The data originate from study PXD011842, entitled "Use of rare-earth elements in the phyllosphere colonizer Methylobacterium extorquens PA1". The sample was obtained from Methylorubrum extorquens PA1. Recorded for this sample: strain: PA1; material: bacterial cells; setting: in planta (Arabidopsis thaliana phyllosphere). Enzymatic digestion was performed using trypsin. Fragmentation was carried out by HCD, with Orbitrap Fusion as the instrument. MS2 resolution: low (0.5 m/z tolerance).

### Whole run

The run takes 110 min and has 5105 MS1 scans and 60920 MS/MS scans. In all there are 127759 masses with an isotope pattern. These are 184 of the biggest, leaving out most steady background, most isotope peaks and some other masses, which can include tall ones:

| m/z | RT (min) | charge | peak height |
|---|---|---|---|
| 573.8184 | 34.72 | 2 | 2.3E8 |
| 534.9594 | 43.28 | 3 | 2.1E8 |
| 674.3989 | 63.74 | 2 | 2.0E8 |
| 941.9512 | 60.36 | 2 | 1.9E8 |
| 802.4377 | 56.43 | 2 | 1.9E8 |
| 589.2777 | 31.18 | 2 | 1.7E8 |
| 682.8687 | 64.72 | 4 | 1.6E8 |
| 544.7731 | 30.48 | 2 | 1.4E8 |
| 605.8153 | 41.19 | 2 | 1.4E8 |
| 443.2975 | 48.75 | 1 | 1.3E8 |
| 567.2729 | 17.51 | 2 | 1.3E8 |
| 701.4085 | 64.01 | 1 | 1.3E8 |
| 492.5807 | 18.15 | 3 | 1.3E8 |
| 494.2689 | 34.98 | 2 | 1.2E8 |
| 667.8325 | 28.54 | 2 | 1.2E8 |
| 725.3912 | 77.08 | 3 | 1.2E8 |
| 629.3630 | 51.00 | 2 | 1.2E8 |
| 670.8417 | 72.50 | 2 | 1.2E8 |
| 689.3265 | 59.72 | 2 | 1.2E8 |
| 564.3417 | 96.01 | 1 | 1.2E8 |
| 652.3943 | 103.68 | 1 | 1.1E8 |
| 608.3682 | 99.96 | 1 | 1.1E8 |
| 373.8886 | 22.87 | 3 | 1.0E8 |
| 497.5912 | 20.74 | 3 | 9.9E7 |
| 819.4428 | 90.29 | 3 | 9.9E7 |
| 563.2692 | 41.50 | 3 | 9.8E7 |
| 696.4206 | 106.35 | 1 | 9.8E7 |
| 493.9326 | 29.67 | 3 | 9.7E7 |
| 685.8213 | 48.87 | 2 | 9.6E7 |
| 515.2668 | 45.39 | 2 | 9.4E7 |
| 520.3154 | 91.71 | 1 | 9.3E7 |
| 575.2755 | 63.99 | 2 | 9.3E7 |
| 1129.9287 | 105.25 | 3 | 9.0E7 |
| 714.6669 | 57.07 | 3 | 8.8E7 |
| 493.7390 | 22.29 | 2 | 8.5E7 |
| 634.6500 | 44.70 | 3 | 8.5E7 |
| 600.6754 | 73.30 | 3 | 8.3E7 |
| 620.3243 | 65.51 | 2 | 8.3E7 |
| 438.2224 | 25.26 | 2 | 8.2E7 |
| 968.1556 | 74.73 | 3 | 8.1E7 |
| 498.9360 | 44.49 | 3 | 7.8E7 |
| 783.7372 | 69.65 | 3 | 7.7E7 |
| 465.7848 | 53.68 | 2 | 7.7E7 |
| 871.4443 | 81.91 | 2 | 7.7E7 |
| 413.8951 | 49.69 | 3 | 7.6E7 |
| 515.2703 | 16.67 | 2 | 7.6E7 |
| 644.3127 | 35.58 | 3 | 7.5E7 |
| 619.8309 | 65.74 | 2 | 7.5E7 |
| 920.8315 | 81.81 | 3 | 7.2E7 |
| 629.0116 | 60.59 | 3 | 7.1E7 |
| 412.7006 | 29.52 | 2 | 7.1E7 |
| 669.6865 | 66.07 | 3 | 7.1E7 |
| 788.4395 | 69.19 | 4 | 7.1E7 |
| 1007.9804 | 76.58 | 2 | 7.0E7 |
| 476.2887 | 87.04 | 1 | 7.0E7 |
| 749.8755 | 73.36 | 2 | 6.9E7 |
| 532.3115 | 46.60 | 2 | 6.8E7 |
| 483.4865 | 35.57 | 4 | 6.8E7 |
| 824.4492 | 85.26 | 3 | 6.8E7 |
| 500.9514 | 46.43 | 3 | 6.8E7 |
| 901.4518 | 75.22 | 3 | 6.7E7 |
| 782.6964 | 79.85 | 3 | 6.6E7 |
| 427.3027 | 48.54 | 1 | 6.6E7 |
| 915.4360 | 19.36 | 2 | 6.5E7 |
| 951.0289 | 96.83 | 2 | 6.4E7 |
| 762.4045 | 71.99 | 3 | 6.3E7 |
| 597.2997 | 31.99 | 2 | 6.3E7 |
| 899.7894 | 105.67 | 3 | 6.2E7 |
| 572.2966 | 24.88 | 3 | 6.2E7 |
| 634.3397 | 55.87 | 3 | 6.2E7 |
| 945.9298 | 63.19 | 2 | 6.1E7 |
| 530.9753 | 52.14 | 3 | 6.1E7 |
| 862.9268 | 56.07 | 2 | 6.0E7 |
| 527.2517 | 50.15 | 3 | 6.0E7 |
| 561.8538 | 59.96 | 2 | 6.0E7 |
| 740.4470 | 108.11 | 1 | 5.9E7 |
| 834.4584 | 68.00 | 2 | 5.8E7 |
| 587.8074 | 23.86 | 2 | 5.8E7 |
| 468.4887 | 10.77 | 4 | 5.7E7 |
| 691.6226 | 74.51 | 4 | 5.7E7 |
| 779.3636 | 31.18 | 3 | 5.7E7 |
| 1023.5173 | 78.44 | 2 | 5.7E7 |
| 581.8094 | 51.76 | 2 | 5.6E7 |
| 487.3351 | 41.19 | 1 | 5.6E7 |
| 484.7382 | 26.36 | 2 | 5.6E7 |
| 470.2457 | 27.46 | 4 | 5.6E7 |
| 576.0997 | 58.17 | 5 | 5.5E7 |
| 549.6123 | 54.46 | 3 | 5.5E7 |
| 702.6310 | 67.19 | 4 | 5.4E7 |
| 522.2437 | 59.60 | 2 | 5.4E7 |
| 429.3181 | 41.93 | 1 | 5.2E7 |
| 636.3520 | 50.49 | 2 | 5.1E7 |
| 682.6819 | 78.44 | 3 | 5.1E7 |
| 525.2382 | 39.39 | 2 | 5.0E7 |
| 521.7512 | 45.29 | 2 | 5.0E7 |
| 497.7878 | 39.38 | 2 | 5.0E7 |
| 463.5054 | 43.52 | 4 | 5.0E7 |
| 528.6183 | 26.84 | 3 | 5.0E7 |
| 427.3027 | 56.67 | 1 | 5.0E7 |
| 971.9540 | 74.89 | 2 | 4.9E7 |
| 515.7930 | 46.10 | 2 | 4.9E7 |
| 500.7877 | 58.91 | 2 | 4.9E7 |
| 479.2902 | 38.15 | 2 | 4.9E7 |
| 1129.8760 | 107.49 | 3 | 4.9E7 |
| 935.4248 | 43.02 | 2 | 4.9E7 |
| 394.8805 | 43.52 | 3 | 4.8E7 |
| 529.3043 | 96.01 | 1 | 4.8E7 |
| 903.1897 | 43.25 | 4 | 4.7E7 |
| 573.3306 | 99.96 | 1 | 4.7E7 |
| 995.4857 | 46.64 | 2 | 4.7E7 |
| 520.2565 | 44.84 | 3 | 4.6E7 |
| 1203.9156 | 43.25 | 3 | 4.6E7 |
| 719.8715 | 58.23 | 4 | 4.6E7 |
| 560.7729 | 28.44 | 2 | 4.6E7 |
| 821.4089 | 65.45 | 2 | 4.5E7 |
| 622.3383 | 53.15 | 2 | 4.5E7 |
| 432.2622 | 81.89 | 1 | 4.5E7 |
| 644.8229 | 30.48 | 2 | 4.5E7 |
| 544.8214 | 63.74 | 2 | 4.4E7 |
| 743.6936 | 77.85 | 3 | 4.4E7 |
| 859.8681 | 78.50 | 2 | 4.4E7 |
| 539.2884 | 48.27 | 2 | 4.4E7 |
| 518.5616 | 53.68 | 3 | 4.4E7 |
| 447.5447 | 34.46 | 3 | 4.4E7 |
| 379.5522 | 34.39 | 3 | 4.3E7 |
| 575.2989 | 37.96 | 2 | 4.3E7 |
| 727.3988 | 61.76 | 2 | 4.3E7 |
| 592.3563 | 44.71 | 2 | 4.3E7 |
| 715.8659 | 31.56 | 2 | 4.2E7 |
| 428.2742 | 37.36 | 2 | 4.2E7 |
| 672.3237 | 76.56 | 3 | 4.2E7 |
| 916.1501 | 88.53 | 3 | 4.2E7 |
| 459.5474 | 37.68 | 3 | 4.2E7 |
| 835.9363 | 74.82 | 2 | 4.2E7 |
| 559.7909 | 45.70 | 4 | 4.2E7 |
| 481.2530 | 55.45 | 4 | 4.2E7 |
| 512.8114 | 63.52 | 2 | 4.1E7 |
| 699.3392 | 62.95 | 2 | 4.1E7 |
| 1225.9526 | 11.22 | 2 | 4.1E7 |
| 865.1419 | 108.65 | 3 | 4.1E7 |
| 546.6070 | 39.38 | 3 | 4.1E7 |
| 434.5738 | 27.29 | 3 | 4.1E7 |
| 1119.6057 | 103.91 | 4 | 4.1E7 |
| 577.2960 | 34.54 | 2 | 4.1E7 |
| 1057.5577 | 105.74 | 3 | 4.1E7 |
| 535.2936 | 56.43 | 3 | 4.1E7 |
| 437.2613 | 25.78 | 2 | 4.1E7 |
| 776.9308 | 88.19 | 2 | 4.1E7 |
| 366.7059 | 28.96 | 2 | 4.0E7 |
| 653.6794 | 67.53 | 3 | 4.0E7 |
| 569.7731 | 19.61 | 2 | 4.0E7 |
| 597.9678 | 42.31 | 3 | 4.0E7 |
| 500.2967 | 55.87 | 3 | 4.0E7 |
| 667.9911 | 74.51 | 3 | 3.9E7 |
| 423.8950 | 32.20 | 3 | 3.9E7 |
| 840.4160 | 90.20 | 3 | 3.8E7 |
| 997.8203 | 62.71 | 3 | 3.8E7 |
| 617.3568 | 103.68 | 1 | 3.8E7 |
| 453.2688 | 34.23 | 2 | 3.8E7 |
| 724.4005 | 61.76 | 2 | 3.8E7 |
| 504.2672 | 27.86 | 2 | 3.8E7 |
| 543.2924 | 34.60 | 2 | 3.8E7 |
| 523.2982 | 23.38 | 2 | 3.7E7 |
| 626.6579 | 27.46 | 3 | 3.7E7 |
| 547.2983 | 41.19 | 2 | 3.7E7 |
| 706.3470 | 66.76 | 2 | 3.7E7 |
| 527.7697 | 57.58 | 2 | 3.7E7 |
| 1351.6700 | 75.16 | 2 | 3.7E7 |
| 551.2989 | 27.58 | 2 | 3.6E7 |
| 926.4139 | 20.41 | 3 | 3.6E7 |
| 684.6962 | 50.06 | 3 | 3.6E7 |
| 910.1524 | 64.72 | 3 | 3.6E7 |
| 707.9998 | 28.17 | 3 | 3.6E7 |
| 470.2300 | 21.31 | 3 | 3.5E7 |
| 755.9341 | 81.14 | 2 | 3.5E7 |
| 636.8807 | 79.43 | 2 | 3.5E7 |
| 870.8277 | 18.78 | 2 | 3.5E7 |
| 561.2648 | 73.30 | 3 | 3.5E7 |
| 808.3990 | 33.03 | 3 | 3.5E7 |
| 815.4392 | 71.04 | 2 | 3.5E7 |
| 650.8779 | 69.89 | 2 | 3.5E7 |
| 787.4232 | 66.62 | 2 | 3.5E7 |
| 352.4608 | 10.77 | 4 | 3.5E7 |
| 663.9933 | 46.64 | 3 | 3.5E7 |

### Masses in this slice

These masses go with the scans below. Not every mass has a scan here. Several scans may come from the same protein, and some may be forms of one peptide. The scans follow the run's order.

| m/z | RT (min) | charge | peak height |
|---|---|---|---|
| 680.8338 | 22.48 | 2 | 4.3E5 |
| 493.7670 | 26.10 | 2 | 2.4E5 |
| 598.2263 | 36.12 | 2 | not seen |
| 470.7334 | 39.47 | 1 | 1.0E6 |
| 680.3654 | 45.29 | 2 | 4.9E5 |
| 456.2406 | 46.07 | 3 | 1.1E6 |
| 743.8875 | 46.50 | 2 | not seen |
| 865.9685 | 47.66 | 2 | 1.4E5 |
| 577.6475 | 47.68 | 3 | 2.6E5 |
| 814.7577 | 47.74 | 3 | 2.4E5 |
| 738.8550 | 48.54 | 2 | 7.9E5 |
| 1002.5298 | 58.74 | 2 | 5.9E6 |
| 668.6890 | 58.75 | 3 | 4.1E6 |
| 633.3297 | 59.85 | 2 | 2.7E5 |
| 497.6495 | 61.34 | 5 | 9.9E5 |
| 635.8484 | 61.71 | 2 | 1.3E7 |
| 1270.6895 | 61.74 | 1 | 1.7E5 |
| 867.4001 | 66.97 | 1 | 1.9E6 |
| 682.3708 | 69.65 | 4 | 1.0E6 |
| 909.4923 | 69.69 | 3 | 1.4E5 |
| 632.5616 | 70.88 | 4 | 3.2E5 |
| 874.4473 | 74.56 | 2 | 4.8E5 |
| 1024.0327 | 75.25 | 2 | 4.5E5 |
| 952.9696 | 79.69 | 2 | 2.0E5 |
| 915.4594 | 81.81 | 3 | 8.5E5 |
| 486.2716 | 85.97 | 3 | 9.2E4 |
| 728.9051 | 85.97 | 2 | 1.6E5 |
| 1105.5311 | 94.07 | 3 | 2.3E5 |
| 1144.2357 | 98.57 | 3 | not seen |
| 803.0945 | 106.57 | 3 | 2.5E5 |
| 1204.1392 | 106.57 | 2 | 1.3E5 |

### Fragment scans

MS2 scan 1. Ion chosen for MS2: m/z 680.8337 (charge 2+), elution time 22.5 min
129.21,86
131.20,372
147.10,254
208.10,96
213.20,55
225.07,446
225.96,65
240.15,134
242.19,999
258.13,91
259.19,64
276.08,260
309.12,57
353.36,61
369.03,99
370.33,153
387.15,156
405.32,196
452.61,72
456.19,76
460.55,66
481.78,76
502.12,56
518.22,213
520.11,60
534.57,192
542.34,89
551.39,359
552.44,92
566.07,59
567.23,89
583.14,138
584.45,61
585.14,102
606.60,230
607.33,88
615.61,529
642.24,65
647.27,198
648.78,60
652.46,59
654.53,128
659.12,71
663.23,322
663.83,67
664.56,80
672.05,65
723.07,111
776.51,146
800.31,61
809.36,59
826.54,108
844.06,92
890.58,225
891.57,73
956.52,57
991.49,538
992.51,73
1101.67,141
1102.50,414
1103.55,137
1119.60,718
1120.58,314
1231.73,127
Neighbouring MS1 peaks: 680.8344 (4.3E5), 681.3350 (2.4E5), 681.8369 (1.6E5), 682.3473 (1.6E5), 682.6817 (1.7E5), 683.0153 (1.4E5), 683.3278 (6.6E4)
Peak labels: 147.10: y1 +K | 276.08: y2 +E | 405.32: y3 +E | 518.22: y4 +L | 647.27: y5 +E | 776.51: y6 +E | 890.58: y7 +N | 991.49: y8 +T | 1119.60: y9 +Q | 242.19: b2 +LQ | 370.33: b3 +Q | 585.14: b5 +TN | 956.52: b8 +EEL | 129.21: y1-H2O | 258.13: y2-H2O | 387.15: y3-H2O | 1102.50: y9-NH3 | 551.39: y9-H2O^2 | 225.07: b2-NH3 | 353.36: b3-NH3 | 567.23: b5-H2O | 826.54: b7-NH3 | 672.05: precursor-H2O^2 | 891.57: y7 isotope | 992.51: y8 isotope | 1103.55: y9-NH3 isotope | 1120.58: y9 isotope
Peptide: LQQTNEELEEK
Confidence in the match: near certain, 99%
Source protein: histidine kinase (TK0001_4314, A0A2N9AU91, Methylorubrum extorquens)

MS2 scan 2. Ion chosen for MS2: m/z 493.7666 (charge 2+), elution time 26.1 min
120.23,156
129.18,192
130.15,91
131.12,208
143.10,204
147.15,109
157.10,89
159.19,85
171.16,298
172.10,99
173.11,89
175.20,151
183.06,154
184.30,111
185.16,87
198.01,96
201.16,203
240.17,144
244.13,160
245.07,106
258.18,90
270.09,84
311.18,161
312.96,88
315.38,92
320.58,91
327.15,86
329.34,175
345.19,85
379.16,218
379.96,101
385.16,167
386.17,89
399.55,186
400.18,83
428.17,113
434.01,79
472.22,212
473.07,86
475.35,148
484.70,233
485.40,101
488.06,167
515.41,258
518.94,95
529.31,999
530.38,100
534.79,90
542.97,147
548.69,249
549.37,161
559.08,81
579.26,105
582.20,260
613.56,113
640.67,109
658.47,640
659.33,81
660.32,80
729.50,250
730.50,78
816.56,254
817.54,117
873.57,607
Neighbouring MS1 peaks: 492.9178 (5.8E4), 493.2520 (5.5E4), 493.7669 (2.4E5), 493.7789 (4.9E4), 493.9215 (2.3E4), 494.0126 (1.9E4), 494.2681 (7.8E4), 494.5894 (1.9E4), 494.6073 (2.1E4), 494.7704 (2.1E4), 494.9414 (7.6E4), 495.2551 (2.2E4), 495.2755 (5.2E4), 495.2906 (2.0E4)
Peak labels: 175.20: y1 +R | 385.16: y3 +PL | 472.22: y4 +S | 529.31: y5 +G | 658.47: y6 +E | 729.50: y7 +A | 816.56: y8 +S | 873.57: y9 +G | 171.16: b2 +IG | 258.18: b3 +S | 329.34: b4 +A | 515.41: b6 +EG | 240.17: b3-H2O | 311.18: b4-H2O | 143.10: a2 | 473.07: y4 isotope | 530.38: y5 isotope | 659.33: y6 isotope | 730.50: y7 isotope | 817.54: y8 isotope
Peptide: IGSAEGSPLR
Confidence in the match: near certain, 99%
Source protein: histidine kinase (TK0001_4314, A0A2N9AU91, Methylorubrum extorquens)

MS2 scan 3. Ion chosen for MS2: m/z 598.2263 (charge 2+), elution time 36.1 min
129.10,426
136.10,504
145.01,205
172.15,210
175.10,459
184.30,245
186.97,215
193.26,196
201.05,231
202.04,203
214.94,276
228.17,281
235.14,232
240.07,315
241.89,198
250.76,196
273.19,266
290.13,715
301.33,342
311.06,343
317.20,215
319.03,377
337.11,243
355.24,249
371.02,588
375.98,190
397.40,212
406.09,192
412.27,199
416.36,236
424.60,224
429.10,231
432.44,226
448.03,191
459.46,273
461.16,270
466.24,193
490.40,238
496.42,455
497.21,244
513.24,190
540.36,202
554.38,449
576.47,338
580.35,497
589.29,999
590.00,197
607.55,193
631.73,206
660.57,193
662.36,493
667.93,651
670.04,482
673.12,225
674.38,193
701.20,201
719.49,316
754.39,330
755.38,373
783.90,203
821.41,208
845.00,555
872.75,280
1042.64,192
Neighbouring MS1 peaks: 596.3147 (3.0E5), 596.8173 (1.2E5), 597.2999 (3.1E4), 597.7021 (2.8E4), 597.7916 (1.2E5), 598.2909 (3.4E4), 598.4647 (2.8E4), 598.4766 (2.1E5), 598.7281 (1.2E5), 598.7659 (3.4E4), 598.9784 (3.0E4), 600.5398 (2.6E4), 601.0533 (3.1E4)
Peak labels: no assignments
Peptide: unassigned

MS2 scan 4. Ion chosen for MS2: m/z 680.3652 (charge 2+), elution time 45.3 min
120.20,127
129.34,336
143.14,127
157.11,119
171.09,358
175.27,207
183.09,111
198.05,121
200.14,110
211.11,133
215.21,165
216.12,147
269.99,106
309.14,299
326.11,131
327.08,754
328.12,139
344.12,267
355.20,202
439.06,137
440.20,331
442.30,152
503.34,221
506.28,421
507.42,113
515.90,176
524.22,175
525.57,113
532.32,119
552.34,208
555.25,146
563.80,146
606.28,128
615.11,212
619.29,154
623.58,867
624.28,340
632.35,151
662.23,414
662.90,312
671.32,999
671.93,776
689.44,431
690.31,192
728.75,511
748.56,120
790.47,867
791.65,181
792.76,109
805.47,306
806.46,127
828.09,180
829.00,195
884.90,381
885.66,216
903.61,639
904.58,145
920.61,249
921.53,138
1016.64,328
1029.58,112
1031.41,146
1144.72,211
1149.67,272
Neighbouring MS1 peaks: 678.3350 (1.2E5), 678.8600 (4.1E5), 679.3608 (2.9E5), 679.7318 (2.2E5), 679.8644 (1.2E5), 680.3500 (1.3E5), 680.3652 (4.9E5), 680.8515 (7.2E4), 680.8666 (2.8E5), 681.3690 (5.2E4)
Peak labels: 175.27: y1 +R | 503.34: y4 +LQS | 632.35: y5 +E | 689.44: y6 +G | 790.47: y7 +T | 903.61: y8 +L | 1016.64: y9 +L | 1144.72: y10 +Q | 216.12: b2 +QS | 344.12: b3 +Q | 157.11: y1-H2O | 198.05: b2-H2O | 326.11: b3-H2O | 440.20: b4-NH3 | 552.34: b5-H2O | 671.32: precursor-H2O^2 | 690.31: y6 isotope | 791.65: y7 isotope | 904.58: y8 isotope
Peptide: QSQLLTGELQSR
Confidence in the match: near certain, 99%
Source protein: histidine kinase (TK0001_4314, A0A2N9AU91, Methylorubrum extorquens)

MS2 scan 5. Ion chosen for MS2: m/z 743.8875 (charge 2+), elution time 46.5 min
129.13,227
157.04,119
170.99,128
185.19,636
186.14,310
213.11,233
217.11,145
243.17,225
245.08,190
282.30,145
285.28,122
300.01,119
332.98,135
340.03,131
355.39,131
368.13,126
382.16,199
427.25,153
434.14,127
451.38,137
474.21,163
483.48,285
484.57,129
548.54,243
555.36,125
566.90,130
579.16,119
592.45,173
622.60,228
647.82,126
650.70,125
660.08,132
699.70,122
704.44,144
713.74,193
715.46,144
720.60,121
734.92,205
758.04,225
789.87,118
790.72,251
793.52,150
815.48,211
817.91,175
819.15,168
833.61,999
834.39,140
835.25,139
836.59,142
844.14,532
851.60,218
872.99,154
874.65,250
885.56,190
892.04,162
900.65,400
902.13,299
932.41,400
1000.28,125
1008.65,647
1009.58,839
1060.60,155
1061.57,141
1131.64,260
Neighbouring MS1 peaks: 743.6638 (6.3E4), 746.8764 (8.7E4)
Peak labels: 548.54: y5 | 704.44: y7 +GV | 833.61: y8 +E | 932.41: y9 +V | 1060.60: y10 +Q | 1131.64: y11 +A | 427.25: b5 | 555.36: b6 +Q | 129.13: y1-H2O | 815.48: y8-H2O | 734.92: precursor-H2O^2
Peptide: LGGQAQVEGVGGTWK
Confidence in the match: near certain, 99%
Source protein: histidine kinase (TK0001_4314, A0A2N9AU91, Methylorubrum extorquens)

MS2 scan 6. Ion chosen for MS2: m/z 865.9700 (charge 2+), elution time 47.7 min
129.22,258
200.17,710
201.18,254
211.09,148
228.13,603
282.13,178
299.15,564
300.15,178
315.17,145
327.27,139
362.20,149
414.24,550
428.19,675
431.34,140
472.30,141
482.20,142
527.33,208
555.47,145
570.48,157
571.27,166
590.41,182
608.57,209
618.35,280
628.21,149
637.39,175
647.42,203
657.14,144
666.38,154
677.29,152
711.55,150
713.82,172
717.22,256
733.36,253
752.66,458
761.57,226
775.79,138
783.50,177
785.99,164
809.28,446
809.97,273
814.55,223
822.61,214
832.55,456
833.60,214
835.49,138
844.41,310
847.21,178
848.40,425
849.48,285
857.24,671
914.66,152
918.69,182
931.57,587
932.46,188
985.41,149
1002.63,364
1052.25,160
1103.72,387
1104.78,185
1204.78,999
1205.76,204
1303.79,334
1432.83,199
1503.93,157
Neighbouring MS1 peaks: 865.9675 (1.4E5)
Peak labels: 362.20: y3 +SKK | 590.41: y5 +DL | 647.42: y6 +G | 761.57: y7 +N | 832.55: y8 +A | 931.57: y9 +V | 1002.63: y10 +A | 1103.72: y11 +T | 1204.78: y12 +T | 1303.79: y13 +V | 1432.83: y14 +E | 717.22: y14^2 | 1503.93: y15 +A | 752.66: y15^2 | 809.28: y16^2 +I | 228.13: b2 +NI | 299.15: b3 +A | 428.19: b4 +E | 527.33: b5 +V | 628.21: b6 +T | 129.22: y1-H2O | 814.55: y8-H2O | 211.09: b2-NH3 | 282.13: b3-NH3 | 711.55: b7-H2O | 783.50: b8-NH3 | 200.17: a2 | 857.24: precursor-H2O^2 | 833.60: y8 isotope | 932.46: y9 isotope | 1104.78: y11 isotope | 1205.76: y12 isotope
Peptide: NIAEVTTAVANGDLSKK
Confidence in the match: near certain, 99%
Source protein: histidine kinase (TK0001_4314, A0A2N9AU91, Methylorubrum extorquens)

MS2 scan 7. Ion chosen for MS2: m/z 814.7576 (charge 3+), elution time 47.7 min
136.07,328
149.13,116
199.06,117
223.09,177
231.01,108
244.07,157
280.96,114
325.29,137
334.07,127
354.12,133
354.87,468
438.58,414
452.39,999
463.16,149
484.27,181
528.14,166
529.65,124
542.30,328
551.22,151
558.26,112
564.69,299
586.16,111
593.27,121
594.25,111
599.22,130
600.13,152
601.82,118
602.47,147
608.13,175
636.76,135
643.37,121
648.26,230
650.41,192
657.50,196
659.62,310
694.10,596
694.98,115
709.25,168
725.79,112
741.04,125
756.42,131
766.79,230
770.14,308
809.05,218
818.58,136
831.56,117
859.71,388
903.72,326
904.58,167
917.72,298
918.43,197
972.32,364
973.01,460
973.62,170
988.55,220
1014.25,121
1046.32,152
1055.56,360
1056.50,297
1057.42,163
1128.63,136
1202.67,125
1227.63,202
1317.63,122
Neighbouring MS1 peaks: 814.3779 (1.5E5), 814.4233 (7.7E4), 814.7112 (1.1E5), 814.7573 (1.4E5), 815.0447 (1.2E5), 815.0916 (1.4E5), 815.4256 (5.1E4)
Peak labels: 770.14: y14^2 | 650.41: b6 | 903.72: b9 +GPV | 452.39: b9^2 | 551.22: b11^2 +PT | 608.13: b12^2 +L | 636.76: b13^2 +G | 694.10: b14^2 +D | 463.16: b14^3 | 859.71: y16-H2O^2 | 325.29: b3-H2O | 542.30: b11-H2O^2 or y4-NH3 | 809.05: precursor-H2O^3 | 904.58: b9 isotope
Peptide: RGEVAHGPVPTLGDPTALDRQQQ
Confidence in the match: likely, 75%
Competing matches: other (long shot, 25%)
Source protein: histidine kinase (TK0001_4314, A0A2N9AU91, Methylorubrum extorquens), if the peptide is right

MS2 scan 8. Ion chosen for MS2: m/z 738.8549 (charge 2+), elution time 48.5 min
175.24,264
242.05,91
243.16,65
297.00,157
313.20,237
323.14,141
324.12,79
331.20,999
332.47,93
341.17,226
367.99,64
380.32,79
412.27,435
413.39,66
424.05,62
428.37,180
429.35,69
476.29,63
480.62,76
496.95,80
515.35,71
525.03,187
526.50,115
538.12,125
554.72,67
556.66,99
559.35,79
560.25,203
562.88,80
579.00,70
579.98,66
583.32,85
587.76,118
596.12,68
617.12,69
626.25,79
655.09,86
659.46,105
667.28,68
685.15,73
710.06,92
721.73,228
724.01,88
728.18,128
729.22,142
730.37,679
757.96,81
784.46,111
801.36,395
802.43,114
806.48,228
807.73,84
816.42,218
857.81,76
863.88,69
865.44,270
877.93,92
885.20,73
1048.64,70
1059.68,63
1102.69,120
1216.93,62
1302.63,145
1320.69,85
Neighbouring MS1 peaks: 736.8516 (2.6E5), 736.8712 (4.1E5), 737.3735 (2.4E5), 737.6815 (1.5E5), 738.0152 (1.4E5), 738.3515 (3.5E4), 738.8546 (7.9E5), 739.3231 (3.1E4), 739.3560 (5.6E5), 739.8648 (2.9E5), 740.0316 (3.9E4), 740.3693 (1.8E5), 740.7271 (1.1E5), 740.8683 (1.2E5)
Peak labels: 175.24: y1 +R | 331.20: y2 +R | 476.29: y7^2 | 341.17: b4 | 412.27: b5 +A | 526.50: b6 +N | 801.36: b8 +QF | 1302.63: b12 | 428.37: y3-H2O | 559.35: y4-H2O | 659.46: y5-NH3 | 806.48: y6-NH3 | 1048.64: y8-NH3 | 323.14: b4-H2O | 784.46: b8-NH3 | 242.05: a3 | 626.25: a7 | 313.20: a4 or y2-H2O | 413.39: b5 isotope | 802.43: b8 isotope
Peptide: [Gln->pyro-Glu]-QASAANQFVMDRR
Confidence in the match: near certain, 99%
Source protein: Alcohol dehydrogenase (adhA, Q49134, Methylorubrum extorquens)

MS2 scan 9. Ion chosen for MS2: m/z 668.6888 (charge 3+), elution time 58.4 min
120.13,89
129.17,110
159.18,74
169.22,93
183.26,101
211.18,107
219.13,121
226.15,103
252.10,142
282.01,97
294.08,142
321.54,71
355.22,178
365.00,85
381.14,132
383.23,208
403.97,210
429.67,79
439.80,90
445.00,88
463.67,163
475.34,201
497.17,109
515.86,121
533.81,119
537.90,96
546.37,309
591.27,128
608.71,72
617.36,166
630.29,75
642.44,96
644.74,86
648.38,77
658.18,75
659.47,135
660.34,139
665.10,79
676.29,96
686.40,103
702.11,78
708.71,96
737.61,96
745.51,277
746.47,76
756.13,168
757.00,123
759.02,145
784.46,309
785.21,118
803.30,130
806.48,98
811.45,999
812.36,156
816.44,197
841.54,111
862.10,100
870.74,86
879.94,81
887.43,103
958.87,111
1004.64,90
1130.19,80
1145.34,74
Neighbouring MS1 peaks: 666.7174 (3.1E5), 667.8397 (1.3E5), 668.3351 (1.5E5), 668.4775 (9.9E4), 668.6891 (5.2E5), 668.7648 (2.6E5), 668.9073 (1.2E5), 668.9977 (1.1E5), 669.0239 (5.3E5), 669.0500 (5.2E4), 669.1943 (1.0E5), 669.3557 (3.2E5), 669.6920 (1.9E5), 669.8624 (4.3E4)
Peak labels: 159.18: y3^2 +AAR | 475.34: y5 +AS | 546.37: y6 +A | 617.36: y7 +A | 745.51: y8 +Q | 816.44: y9 +A | 665.10: y14^2 | 811.45: y17^2 +PPV | 383.23: b4 | 676.29: b7 +PPV | 630.29: b13^2 | 879.94: b19^2 | 252.10: b3-H2O | 355.22: a4 | 648.38: a7 | 746.47: y8 isotope
Peptide: ATPLPPVSPAEQAQAAASAAR
Confidence in the match: very likely, 90%
Source protein: proton-translocating NAD(P)(+) transhydrogenase (BK022_05940, A0A1S1P888, Methylorubrum extorquens)

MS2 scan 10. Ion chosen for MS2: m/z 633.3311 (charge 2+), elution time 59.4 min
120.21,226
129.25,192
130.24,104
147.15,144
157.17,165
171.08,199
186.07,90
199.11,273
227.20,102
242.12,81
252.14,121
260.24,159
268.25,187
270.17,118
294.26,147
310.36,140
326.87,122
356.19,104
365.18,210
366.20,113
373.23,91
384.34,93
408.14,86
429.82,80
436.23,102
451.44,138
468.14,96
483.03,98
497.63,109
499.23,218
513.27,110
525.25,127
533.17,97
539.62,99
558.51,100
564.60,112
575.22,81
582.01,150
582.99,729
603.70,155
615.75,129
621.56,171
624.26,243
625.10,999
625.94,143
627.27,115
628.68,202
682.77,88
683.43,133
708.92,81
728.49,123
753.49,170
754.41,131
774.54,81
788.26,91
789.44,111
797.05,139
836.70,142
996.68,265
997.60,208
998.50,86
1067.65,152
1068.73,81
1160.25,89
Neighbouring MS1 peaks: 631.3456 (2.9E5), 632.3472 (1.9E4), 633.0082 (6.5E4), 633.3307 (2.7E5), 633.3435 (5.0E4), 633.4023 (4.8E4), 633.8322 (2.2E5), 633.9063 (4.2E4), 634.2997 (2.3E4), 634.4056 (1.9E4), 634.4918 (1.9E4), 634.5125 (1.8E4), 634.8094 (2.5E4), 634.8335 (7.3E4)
Peak labels: 147.15: y1 +K | 294.26: y2 +F | 365.18: y3 +A | 436.23: y4 +A | 753.49: y7 +AFV | 996.68: y9 +NE | 1067.65: y10 +A | 582.99: y11^2 +P | 199.11: b2 +TP | 270.17: b3 +A | 384.34: b4 +N | 513.27: b5 +E | 129.25: y1-H2O | 252.14: b3-H2O | 171.08: a2 | 242.12: a3 | 356.19: a4 | 624.26: precursor-H2O^2 | 120.21: imm(F) | 997.60: y9 isotope | 1068.73: y10 isotope
Peptide: TPANEAFVAAFK
Confidence in the match: near certain, 99%
Source protein: Short-chain amide-urea binding porin (fmdD, A0A2N9AVZ9, Methylorubrum extorquens)

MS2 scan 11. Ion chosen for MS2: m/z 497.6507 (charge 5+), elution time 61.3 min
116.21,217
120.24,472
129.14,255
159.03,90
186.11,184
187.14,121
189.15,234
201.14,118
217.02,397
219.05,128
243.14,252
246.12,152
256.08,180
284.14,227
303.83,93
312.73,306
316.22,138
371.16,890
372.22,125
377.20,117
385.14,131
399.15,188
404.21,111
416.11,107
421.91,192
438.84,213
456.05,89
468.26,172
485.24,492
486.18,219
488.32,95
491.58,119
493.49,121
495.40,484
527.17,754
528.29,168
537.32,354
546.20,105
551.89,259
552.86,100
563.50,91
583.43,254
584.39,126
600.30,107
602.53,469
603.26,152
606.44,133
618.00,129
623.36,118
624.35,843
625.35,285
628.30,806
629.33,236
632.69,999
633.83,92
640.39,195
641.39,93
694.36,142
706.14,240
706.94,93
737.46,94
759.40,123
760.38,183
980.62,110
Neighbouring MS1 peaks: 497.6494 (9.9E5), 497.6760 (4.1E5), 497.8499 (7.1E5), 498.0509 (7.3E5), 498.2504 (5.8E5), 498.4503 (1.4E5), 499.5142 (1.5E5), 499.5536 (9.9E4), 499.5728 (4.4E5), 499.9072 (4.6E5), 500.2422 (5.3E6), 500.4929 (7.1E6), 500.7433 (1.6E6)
Peak labels: 385.14: y3 +HTK | 456.05: y4 +A | 527.17: y5 +A | 624.35: y6 +P | 312.73: y6^2 | 737.46: y7 +I | 980.62: y9 +DK | 632.69: y11^2 +PW | 706.14: y12^2 +F | 256.08: b2 +RV | 371.16: b3 +D | 186.11: b3^2 | 468.26: b4 +P | 628.30: b5 +C[Carbamidomethyl] | 759.40: b6 +M | 488.32: b8^2 +SE | 602.53: b10-H2O^2 | 120.24: imm(F) | 159.03: imm(W) | 372.22: b3 isotope | 528.29: y5 isotope | 625.35: y6 isotope | 629.33: b5 isotope
Peptide: RVDPC[Carbamidomethyl]MSEVFPWDKIPAAHTK
Confidence in the match: near certain, 99%
Source protein: Alcohol dehydrogenase (adhA, Q49134, Methylorubrum extorquens)

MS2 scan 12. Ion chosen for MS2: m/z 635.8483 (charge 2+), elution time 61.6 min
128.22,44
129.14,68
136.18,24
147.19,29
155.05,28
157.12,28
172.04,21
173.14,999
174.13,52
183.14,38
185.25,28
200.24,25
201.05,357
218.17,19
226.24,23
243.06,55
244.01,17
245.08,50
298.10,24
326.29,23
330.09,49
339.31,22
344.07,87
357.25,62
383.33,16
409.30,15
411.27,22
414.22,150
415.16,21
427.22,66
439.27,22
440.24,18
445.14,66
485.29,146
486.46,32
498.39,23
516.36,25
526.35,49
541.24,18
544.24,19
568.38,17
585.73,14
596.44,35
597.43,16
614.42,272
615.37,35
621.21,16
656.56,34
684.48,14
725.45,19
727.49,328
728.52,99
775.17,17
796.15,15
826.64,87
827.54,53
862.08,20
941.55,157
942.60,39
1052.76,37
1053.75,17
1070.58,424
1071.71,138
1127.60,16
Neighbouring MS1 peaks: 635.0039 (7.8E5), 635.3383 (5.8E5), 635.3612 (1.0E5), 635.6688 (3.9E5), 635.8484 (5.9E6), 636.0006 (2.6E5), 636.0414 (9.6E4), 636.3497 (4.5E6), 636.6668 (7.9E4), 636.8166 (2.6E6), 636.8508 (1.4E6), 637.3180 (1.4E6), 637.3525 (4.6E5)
Peak labels: 147.19: y1 +K | 357.25: y3 +PL | 414.22: y4 +G | 485.29: y5 +A | 614.42: y6 +E | 727.49: y7 +I | 826.64: y8 +V | 941.55: y9 +D | 1070.58: y10 +E | 201.05: b2 +TV | 330.09: b3 +E | 445.14: b4 +D | 129.14: y1-H2O | 339.31: y3-H2O | 596.44: y6-H2O | 183.14: b2-H2O | 427.22: b4-H2O | 526.35: b5-H2O | 173.14: a2 | 516.36: a5 | 415.16: y4 isotope | 486.46: y5 isotope | 615.37: y6 isotope | 728.52: y7 isotope | 827.54: y8 isotope | 942.60: y9 isotope | 1071.71: y10 isotope
Peptide: TVEDVIEAGPLK
Confidence in the match: near certain, 99%
Source protein: Alcohol dehydrogenase (adhA, Q49134, Methylorubrum extorquens)

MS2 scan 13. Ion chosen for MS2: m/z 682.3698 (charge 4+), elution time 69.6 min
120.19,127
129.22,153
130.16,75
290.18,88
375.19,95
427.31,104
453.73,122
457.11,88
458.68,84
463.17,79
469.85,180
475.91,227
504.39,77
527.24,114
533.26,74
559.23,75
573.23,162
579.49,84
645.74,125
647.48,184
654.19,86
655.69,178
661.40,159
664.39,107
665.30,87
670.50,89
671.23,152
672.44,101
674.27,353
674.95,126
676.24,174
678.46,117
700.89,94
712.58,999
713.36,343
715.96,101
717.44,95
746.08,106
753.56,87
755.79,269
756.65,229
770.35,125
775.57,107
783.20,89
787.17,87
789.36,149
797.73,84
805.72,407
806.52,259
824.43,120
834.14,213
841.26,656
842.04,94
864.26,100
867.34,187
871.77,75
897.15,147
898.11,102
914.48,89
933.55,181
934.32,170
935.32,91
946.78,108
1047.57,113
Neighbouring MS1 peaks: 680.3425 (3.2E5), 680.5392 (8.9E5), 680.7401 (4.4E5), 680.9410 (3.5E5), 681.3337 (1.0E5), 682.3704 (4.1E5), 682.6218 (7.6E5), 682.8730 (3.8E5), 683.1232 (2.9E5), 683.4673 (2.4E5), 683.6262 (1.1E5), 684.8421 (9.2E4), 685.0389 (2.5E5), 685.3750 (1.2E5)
Peak labels: 671.23: y7 | 914.48: y9 +KD | 712.58: y14^2 | 755.79: y15^2 +S | 504.39: y15^3 | 805.72: y16^2 +V | 841.26: y17^2 +A | 674.27: y20^3 +KVI | 746.08: y22^3 +VD | 933.55: b9 | 559.23: b11^2 +IA | 700.89: b14^2 +VSP | 573.23: b6-H2O | 129.22: b2 or y1-H2O | 120.19: imm(F)
Peptide: AGSFEVDKVIAVSPGLEIKDAPEGAVK
Confidence in the match: near certain, 99%
Source protein: Short-chain amide-urea binding porin (fmdD, A0A2N9AVZ9, Methylorubrum extorquens)

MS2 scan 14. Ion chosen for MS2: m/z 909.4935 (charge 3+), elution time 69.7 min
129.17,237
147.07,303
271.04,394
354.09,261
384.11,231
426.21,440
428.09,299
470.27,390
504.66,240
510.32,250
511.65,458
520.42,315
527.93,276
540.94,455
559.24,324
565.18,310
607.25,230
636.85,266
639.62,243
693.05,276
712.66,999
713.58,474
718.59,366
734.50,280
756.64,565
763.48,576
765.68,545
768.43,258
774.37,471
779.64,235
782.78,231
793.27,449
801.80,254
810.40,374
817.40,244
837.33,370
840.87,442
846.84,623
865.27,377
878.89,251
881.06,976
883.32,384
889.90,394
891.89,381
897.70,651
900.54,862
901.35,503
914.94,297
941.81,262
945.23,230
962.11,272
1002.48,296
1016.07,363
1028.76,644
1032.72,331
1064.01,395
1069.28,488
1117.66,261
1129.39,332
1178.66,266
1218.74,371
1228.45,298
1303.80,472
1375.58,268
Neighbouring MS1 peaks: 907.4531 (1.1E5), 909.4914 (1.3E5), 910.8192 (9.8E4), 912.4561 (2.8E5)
Same neutral mass as scan 13, at another charge and at about the same time. The peaks in common include that scan's b11^2, y14^2, y15^3 and y17^2.
Peak labels: 147.07: y1 +K | 712.66: y14^2 | 504.66: y15^3 +S | 840.87: y17^2 +AV | 897.70: y18^2 +I | 1117.66: b11 | 559.24: b11^2 | 1303.80: b13 +VS | 1028.76: b20^2 | 1064.01: b21^2 +A | 768.43: y8-H2O | 817.40: b8-NH3 | 962.11: b19-H2O^2 | 129.17: b2 or y1-H2O
Peptide: AGSFEVDKVIAVSPGLEIKDAPEGAVK
Confidence in the match: very likely, 90%
Source protein: Short-chain amide-urea binding porin (fmdD, A0A2N9AVZ9, Methylorubrum extorquens)

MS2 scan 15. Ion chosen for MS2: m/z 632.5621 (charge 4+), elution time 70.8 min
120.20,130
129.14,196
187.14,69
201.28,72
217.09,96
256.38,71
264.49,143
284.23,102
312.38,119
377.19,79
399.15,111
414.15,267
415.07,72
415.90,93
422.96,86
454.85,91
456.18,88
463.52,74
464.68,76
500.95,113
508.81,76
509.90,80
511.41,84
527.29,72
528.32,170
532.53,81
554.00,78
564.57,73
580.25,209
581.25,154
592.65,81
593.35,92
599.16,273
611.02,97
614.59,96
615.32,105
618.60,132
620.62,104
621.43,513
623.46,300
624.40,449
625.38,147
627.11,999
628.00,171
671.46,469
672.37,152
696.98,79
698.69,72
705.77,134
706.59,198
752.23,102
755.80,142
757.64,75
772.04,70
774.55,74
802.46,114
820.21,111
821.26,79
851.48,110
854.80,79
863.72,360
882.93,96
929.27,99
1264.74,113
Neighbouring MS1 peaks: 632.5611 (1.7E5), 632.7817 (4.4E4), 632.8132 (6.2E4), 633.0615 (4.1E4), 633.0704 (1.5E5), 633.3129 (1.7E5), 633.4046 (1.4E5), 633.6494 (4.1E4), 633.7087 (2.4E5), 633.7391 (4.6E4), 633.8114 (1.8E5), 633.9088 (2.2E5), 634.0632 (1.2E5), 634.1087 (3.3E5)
Compared with scan 11, this peptide measures about 43.00 Da heavier. Recurring here: scan 11's y4, y5 and y6. Shifted by that mass, divided by the ion's charge: scan 11's b3 to 414.15, b4 to 511.41, b5 to 671.46, b6 to 802.46, b8^2 to 509.90.
Peak labels: 456.18: y4 | 527.29: y5 +A | 264.49: y5^2 | 624.40: y6 +P | 755.80: y13^2 | 820.21: y14^2 +E | 863.72: y15^2 +S | 929.27: y16^2 +M | 414.15: b3 +[Carbamyl]-RVD | 511.41: b4 +P | 256.38: b4^2 | 671.46: b5 +C[Carbamidomethyl] | 802.46: b6 +M | 509.90: b8^2 +SE | 1264.74: b10 +VF | 129.14: y1-H2O | 623.46: y11-H2O^2 | 696.98: y12-H2O^2 | 854.80: y15-H2O^2 | 705.77: y18^3 or y12^2 | 120.20: imm(F) | 415.07: b3 isotope | 625.38: y6 isotope | 672.37: b5 isotope
Peptide: [Carbamyl]-RVDPC[Carbamidomethyl]MSEVFPWDKIPAAHTK
Confidence in the match: very likely, 85%
Competing matches: other (long shot, 15%)
Source protein: Alcohol dehydrogenase (adhA, Q49134, Methylorubrum extorquens)

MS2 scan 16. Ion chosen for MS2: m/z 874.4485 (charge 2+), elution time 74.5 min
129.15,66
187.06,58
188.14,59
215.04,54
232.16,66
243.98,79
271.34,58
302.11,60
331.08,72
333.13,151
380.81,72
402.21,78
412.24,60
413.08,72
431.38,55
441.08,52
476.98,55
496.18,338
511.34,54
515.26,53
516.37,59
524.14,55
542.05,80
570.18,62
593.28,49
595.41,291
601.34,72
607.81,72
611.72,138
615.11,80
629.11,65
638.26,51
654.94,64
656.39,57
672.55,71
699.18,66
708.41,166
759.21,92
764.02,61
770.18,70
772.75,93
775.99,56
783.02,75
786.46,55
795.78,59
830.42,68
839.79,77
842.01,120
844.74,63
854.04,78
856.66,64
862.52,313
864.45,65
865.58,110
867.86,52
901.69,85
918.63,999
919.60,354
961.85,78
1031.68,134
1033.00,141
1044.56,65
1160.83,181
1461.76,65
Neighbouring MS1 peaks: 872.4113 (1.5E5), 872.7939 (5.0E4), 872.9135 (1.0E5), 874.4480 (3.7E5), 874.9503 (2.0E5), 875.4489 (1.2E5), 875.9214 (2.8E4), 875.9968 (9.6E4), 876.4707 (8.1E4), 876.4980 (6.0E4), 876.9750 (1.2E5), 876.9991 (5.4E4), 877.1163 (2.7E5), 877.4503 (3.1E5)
Peak labels: 232.16: y2 +GR | 333.13: y3 +T | 496.18: y4 +Y | 595.41: y5 +V | 708.41: y6 +I | 918.63: y8 +PI | 1031.68: y9 +L | 516.37: y9^2 | 1160.83: y10 +E | 1461.76: y13 +DGE | 402.21: b4 | 830.42: b8 | 570.18: b6-H2O | 865.58: precursor-H2O^2 | 919.60: y8 isotope
Peptide: ASQDGEELPIIVYTGR
Confidence in the match: near certain, 99%
Source protein: histidine kinase (TK0001_4314, A0A2N9AU91, Methylorubrum extorquens)

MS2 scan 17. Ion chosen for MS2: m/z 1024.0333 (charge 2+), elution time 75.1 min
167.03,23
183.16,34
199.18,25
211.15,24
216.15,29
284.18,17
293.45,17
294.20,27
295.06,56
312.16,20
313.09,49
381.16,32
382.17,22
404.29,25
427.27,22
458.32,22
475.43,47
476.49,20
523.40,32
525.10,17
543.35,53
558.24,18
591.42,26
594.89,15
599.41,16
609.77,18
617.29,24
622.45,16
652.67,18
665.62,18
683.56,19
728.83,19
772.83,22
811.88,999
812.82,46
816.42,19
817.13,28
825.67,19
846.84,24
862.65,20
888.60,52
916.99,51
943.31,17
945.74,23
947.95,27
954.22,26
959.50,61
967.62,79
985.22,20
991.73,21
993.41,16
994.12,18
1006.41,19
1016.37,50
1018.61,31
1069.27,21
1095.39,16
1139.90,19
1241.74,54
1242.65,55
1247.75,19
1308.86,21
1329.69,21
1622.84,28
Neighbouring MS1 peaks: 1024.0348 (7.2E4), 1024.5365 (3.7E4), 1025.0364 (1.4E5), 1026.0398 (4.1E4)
Peak labels: 404.29: y4 | 475.43: y5 +A | 617.29: y7 +AA | 1241.74: y13 | 811.88: y17^2 | 216.15: b2 +[Carbamyl]-AT | 313.09: b3 +P | 523.40: b5 +LP | 458.32: y5-NH3 | 199.18: b2-NH3 | 476.49: y5 isotope
Peptide: [Carbamyl]-ATPLPPVSPAEQAQAAASAAR
Confidence in the match: toss-up, 40%
Competing matches: other (toss-up, 60%)
Source protein: proton-translocating NAD(P)(+) transhydrogenase (BK022_05940, A0A1S1P888, Methylorubrum extorquens), if the peptide is right

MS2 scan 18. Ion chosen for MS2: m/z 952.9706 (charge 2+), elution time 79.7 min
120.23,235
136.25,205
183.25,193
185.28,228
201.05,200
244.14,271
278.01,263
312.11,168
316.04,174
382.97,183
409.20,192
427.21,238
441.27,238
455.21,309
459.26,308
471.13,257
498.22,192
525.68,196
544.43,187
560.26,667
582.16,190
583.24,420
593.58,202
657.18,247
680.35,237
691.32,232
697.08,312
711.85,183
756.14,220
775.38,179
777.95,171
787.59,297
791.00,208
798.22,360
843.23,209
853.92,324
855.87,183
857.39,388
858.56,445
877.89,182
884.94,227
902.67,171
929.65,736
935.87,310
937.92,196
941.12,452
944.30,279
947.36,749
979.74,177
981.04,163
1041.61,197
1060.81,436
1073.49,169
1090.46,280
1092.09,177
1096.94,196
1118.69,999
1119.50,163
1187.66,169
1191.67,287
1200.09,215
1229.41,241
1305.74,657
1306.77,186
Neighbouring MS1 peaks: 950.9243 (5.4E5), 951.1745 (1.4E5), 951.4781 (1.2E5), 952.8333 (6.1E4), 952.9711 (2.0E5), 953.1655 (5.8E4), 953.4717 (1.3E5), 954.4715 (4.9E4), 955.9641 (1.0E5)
Peak labels: 459.26: y4 | 560.26: y5 +T | 787.59: y7 +NL | 858.56: y8 +A | 929.65: y9 +A | 1060.81: y10 +M | 1191.67: y11 +M | 1305.74: y12 +N | 1118.69: b11 | 441.27: y4-H2O | 583.24: b6-NH3 | 244.14: a3 | 944.30: precursor-H2O^2 | 1119.50: b11 isotope | 1306.77: y12 isotope
Peptide: GLTDNVNMMAANLTGQVR
Confidence in the match: very likely, 90%
Source protein: histidine kinase (TK0001_4314, A0A2N9AU91, Methylorubrum extorquens)

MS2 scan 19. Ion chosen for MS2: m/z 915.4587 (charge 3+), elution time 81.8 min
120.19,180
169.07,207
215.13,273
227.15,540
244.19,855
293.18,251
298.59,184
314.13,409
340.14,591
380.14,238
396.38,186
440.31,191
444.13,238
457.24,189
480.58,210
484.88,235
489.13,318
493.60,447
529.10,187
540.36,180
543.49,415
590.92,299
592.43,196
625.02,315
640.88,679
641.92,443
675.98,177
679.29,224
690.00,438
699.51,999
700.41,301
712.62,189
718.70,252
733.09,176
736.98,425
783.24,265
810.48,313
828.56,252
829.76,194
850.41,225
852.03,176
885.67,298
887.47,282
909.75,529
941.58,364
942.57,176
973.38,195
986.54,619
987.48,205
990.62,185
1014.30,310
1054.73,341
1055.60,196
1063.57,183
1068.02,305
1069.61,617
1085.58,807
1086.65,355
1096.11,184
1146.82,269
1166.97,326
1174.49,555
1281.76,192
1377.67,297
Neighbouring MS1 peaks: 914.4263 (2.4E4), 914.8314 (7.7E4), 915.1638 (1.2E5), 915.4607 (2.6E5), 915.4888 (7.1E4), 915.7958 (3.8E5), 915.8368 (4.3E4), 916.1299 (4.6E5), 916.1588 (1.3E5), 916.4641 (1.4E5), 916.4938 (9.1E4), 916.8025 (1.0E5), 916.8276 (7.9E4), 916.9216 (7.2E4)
Peak labels: 244.19: y2 +PK | 699.51: y6 | 828.56: y7 +E | 941.58: y8 +I | 1054.73: y9 +L | 592.43: y10^2 +E | 640.88: y11^2 +P | 440.31: b4 | 887.47: b8 | 986.54: b9 +V | 1085.58: b10 +V | 543.49: b10^2 | 625.02: b11^2 +Y | 1377.67: b12 +E | 733.09: b13^2 +S | 810.48: y7-H2O | 909.75: precursor-H2O^3 | 120.19: imm(F) | 700.41: y6 isotope | 942.57: y8 isotope | 987.48: b9 isotope | 1055.60: y9 isotope | 1086.65: b10 isotope
Peptide: ARPDGQFDVVYESPELIEPNPFPK
Confidence in the match: near certain, 99%
Source protein: Short-chain amide-urea binding porin (fmdD, A0A2N9AVZ9, Methylorubrum extorquens)

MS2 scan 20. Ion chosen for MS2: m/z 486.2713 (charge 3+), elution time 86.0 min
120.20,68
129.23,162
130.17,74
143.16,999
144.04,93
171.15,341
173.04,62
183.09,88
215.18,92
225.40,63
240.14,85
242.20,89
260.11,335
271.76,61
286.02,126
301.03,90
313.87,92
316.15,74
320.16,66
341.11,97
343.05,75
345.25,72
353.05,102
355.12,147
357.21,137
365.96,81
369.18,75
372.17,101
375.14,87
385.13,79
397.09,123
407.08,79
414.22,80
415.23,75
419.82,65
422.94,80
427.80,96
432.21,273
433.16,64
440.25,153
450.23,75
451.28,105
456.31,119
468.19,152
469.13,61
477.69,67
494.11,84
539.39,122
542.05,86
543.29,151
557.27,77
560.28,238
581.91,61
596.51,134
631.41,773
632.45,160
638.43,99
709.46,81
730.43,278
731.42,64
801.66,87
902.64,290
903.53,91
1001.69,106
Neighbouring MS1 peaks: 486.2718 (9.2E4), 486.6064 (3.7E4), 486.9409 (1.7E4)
Peak labels: 260.11: y2 +LK | 375.14: y3 +D | 432.21: y4 +G | 560.28: y5 +Q | 631.41: y6 +A | 316.15: y6^2 | 730.43: y7 +V | 365.96: y7^2 | 902.64: y9 +TA | 1001.69: y10 +V | 171.15: b2 +GI | 242.20: b3 +A | 456.31: b5 +DV | 129.23: y1-H2O | 414.22: y4-H2O | 543.29: y5-NH3 | 638.43: b7-H2O | 709.46: b8-H2O | 440.25: b10-H2O^2 | 143.16: a2 | 357.21: b4 or y3-H2O | 542.05: b12^2 or y11-H2O^2 | 433.16: y4 isotope | 632.45: y6 isotope | 731.42: y7 isotope | 903.53: y9 isotope
Peptide: GIADVVTAVAQGDLK
Confidence in the match: near certain, 99%
Source protein: histidine kinase (TK0001_4314, A0A2N9AU91, Methylorubrum extorquens)

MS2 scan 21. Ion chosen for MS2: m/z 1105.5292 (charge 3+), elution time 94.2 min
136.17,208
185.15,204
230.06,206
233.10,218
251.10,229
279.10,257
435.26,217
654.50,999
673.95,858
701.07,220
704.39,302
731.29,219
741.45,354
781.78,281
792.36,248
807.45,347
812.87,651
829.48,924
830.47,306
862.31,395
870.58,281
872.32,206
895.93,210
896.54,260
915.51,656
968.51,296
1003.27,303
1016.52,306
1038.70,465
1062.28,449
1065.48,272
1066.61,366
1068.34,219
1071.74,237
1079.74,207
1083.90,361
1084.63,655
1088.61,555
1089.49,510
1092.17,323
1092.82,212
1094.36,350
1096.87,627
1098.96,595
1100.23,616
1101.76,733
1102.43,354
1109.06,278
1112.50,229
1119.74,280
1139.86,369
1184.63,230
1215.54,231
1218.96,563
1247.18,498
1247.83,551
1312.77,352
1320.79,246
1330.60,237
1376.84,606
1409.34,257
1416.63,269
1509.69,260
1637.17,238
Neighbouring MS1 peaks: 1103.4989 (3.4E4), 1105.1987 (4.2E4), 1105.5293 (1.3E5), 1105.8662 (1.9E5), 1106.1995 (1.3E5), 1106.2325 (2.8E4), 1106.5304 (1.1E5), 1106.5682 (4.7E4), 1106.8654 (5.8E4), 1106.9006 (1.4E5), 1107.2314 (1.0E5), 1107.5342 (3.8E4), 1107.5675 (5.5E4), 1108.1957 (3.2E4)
Peak labels: no assignments
Peptide: no peptide assigned

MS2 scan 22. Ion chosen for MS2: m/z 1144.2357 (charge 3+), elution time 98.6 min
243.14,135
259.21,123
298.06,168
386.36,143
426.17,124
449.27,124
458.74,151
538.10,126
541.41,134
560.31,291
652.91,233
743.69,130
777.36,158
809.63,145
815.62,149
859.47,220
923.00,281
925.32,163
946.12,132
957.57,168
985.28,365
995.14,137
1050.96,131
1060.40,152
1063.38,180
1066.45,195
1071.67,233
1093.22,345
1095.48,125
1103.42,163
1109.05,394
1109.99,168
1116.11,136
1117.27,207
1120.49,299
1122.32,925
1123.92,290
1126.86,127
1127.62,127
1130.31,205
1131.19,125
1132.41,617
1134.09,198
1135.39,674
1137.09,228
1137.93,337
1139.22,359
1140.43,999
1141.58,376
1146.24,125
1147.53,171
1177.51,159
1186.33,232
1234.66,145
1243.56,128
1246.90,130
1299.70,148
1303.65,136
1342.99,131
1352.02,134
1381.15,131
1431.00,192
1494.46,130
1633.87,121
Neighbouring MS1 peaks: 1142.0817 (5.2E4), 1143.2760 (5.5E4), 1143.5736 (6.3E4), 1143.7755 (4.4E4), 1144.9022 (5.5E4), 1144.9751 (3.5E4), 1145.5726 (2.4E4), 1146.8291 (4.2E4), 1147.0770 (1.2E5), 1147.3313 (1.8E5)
Peak labels: no assignments
Peptide: not identified

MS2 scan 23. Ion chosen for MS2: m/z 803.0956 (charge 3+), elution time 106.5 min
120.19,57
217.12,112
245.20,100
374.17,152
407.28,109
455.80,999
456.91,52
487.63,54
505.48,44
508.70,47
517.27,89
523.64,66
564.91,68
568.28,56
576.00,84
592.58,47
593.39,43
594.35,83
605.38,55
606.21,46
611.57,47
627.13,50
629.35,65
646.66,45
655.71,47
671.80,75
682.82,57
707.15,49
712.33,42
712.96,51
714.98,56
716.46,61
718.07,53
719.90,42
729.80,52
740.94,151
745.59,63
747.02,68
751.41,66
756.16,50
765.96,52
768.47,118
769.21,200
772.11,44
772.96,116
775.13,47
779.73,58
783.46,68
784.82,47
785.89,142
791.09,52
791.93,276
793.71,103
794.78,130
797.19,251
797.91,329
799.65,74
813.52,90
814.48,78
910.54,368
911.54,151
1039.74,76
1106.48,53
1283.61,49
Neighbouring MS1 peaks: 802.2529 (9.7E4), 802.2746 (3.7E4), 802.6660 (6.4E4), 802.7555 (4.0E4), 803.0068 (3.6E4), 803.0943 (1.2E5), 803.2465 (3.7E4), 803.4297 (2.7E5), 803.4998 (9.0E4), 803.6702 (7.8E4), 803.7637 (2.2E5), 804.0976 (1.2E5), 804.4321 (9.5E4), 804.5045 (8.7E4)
Peak labels: 517.27: y5 | 716.46: y7 +AQ | 813.52: y8 +P | 407.28: y8^2 | 910.54: y9 +P | 455.80: y9^2 | 1039.74: y10 +E | 1283.61: y12 +PF | 751.41: b8 | 611.57: b12^2 | 797.91: b15^2 +FEP | 374.17: a5 | 797.19: precursor-H2O^3 | 120.19: imm(F) | 911.54: y9 isotope
Peptide: VGTGSTFTLFLPFEPPAQALTGR
Confidence in the match: very likely, 90%
Source protein: histidine kinase (TK0001_4314, A0A2N9AU91, Methylorubrum extorquens)

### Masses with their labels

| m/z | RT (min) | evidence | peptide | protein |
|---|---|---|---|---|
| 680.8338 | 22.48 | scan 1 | LQQTNEELEEK | histidine kinase (A0A2N9AU91) |
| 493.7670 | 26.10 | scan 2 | IGSAEGSPLR | histidine kinase (A0A2N9AU91) |
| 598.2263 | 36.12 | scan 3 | not assigned | - |
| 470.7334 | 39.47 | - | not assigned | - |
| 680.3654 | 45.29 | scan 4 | QSQLLTGELQSR | histidine kinase (A0A2N9AU91) |
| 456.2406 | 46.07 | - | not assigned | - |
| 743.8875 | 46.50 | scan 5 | LGGQAQVEGVGGTWK | histidine kinase (A0A2N9AU91) |
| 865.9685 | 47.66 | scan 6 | NIAEVTTAVANGDLSKK | histidine kinase (A0A2N9AU91) |
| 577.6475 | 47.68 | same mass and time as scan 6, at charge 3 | NIAEVTTAVANGDLSKK | histidine kinase (A0A2N9AU91) |
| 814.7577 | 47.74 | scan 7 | RGEVAHGPVPTLGDPTALDRQQQ (uncertain) | histidine kinase (A0A2N9AU91), if the peptide is right |
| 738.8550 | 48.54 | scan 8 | [Gln->pyro-Glu]-QASAANQFVMDRR | adhA |
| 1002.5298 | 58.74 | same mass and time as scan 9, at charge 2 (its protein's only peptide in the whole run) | ATPLPPVSPAEQAQAAASAAR | proton-translocating NAD(P)(+) transhydrogenase (A0A1S1P888) (rests on one peptide) |
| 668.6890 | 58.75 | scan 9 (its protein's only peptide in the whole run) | ATPLPPVSPAEQAQAAASAAR | proton-translocating NAD(P)(+) transhydrogenase (A0A1S1P888) (rests on one peptide) |
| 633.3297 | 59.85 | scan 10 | TPANEAFVAAFK | fmdD |
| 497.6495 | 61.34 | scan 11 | RVDPC[Carbamidomethyl]MSEVFPWDKIPAAHTK | adhA |
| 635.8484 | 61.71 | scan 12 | TVEDVIEAGPLK | adhA |
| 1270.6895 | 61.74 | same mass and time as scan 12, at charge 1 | TVEDVIEAGPLK | adhA |
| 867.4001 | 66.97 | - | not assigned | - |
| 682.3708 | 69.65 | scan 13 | AGSFEVDKVIAVSPGLEIKDAPEGAVK | fmdD |
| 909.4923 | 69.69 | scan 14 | AGSFEVDKVIAVSPGLEIKDAPEGAVK | fmdD |
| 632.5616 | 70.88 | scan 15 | [Carbamyl]-RVDPC[Carbamidomethyl]MSEVFPWDKIPAAHTK | adhA |
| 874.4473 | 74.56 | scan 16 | ASQDGEELPIIVYTGR | histidine kinase (A0A2N9AU91) |
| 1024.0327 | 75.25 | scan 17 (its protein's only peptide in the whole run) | [Carbamyl]-ATPLPPVSPAEQAQAAASAAR (only a guess) | proton-translocating NAD(P)(+) transhydrogenase (A0A1S1P888), if the peptide is right (rests on one peptide) |
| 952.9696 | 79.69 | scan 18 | GLTDNVNMMAANLTGQVR | histidine kinase (A0A2N9AU91) |
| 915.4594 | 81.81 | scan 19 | ARPDGQFDVVYESPELIEPNPFPK | fmdD |
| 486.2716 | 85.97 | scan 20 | GIADVVTAVAQGDLK | histidine kinase (A0A2N9AU91) |
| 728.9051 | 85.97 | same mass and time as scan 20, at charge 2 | GIADVVTAVAQGDLK | histidine kinase (A0A2N9AU91) |
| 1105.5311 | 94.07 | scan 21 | not assigned | - |
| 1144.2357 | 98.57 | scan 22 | not assigned | - |
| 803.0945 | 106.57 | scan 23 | VGTGSTFTLFLPFEPPAQALTGR | histidine kinase (A0A2N9AU91) |
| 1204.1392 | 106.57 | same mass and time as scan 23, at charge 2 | VGTGSTFTLFLPFEPPAQALTGR | histidine kinase (A0A2N9AU91) |

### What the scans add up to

- Scans 1, 2, 4, 5, 6, 16, 18, 20 and 23: 9 peptides of histidine kinase (TK0001_4314, A0A2N9AU91, Methylorubrum extorquens). These scans cover residues 201-217, 352-366, 643-660, 845-859, 1156-1167, 1199-1209, 1391-1400, 1467-1489 and 1717-1732 of its 1937 residues. Scan 7 may belong here too.
- Scans 8, 11, 12 and 15: 3 peptides of Alcohol dehydrogenase (adhA, Q49134, Methylorubrum extorquens). These scans cover residues 363-395 and 419-430 of its 432 residues.
- Scans 10, 13, 14 and 19: 3 peptides of Short-chain amide-urea binding porin (fmdD, A0A2N9AVZ9, Methylorubrum extorquens). These scans cover residues 304-315, 345-371 and 387-410 of its 413 residues.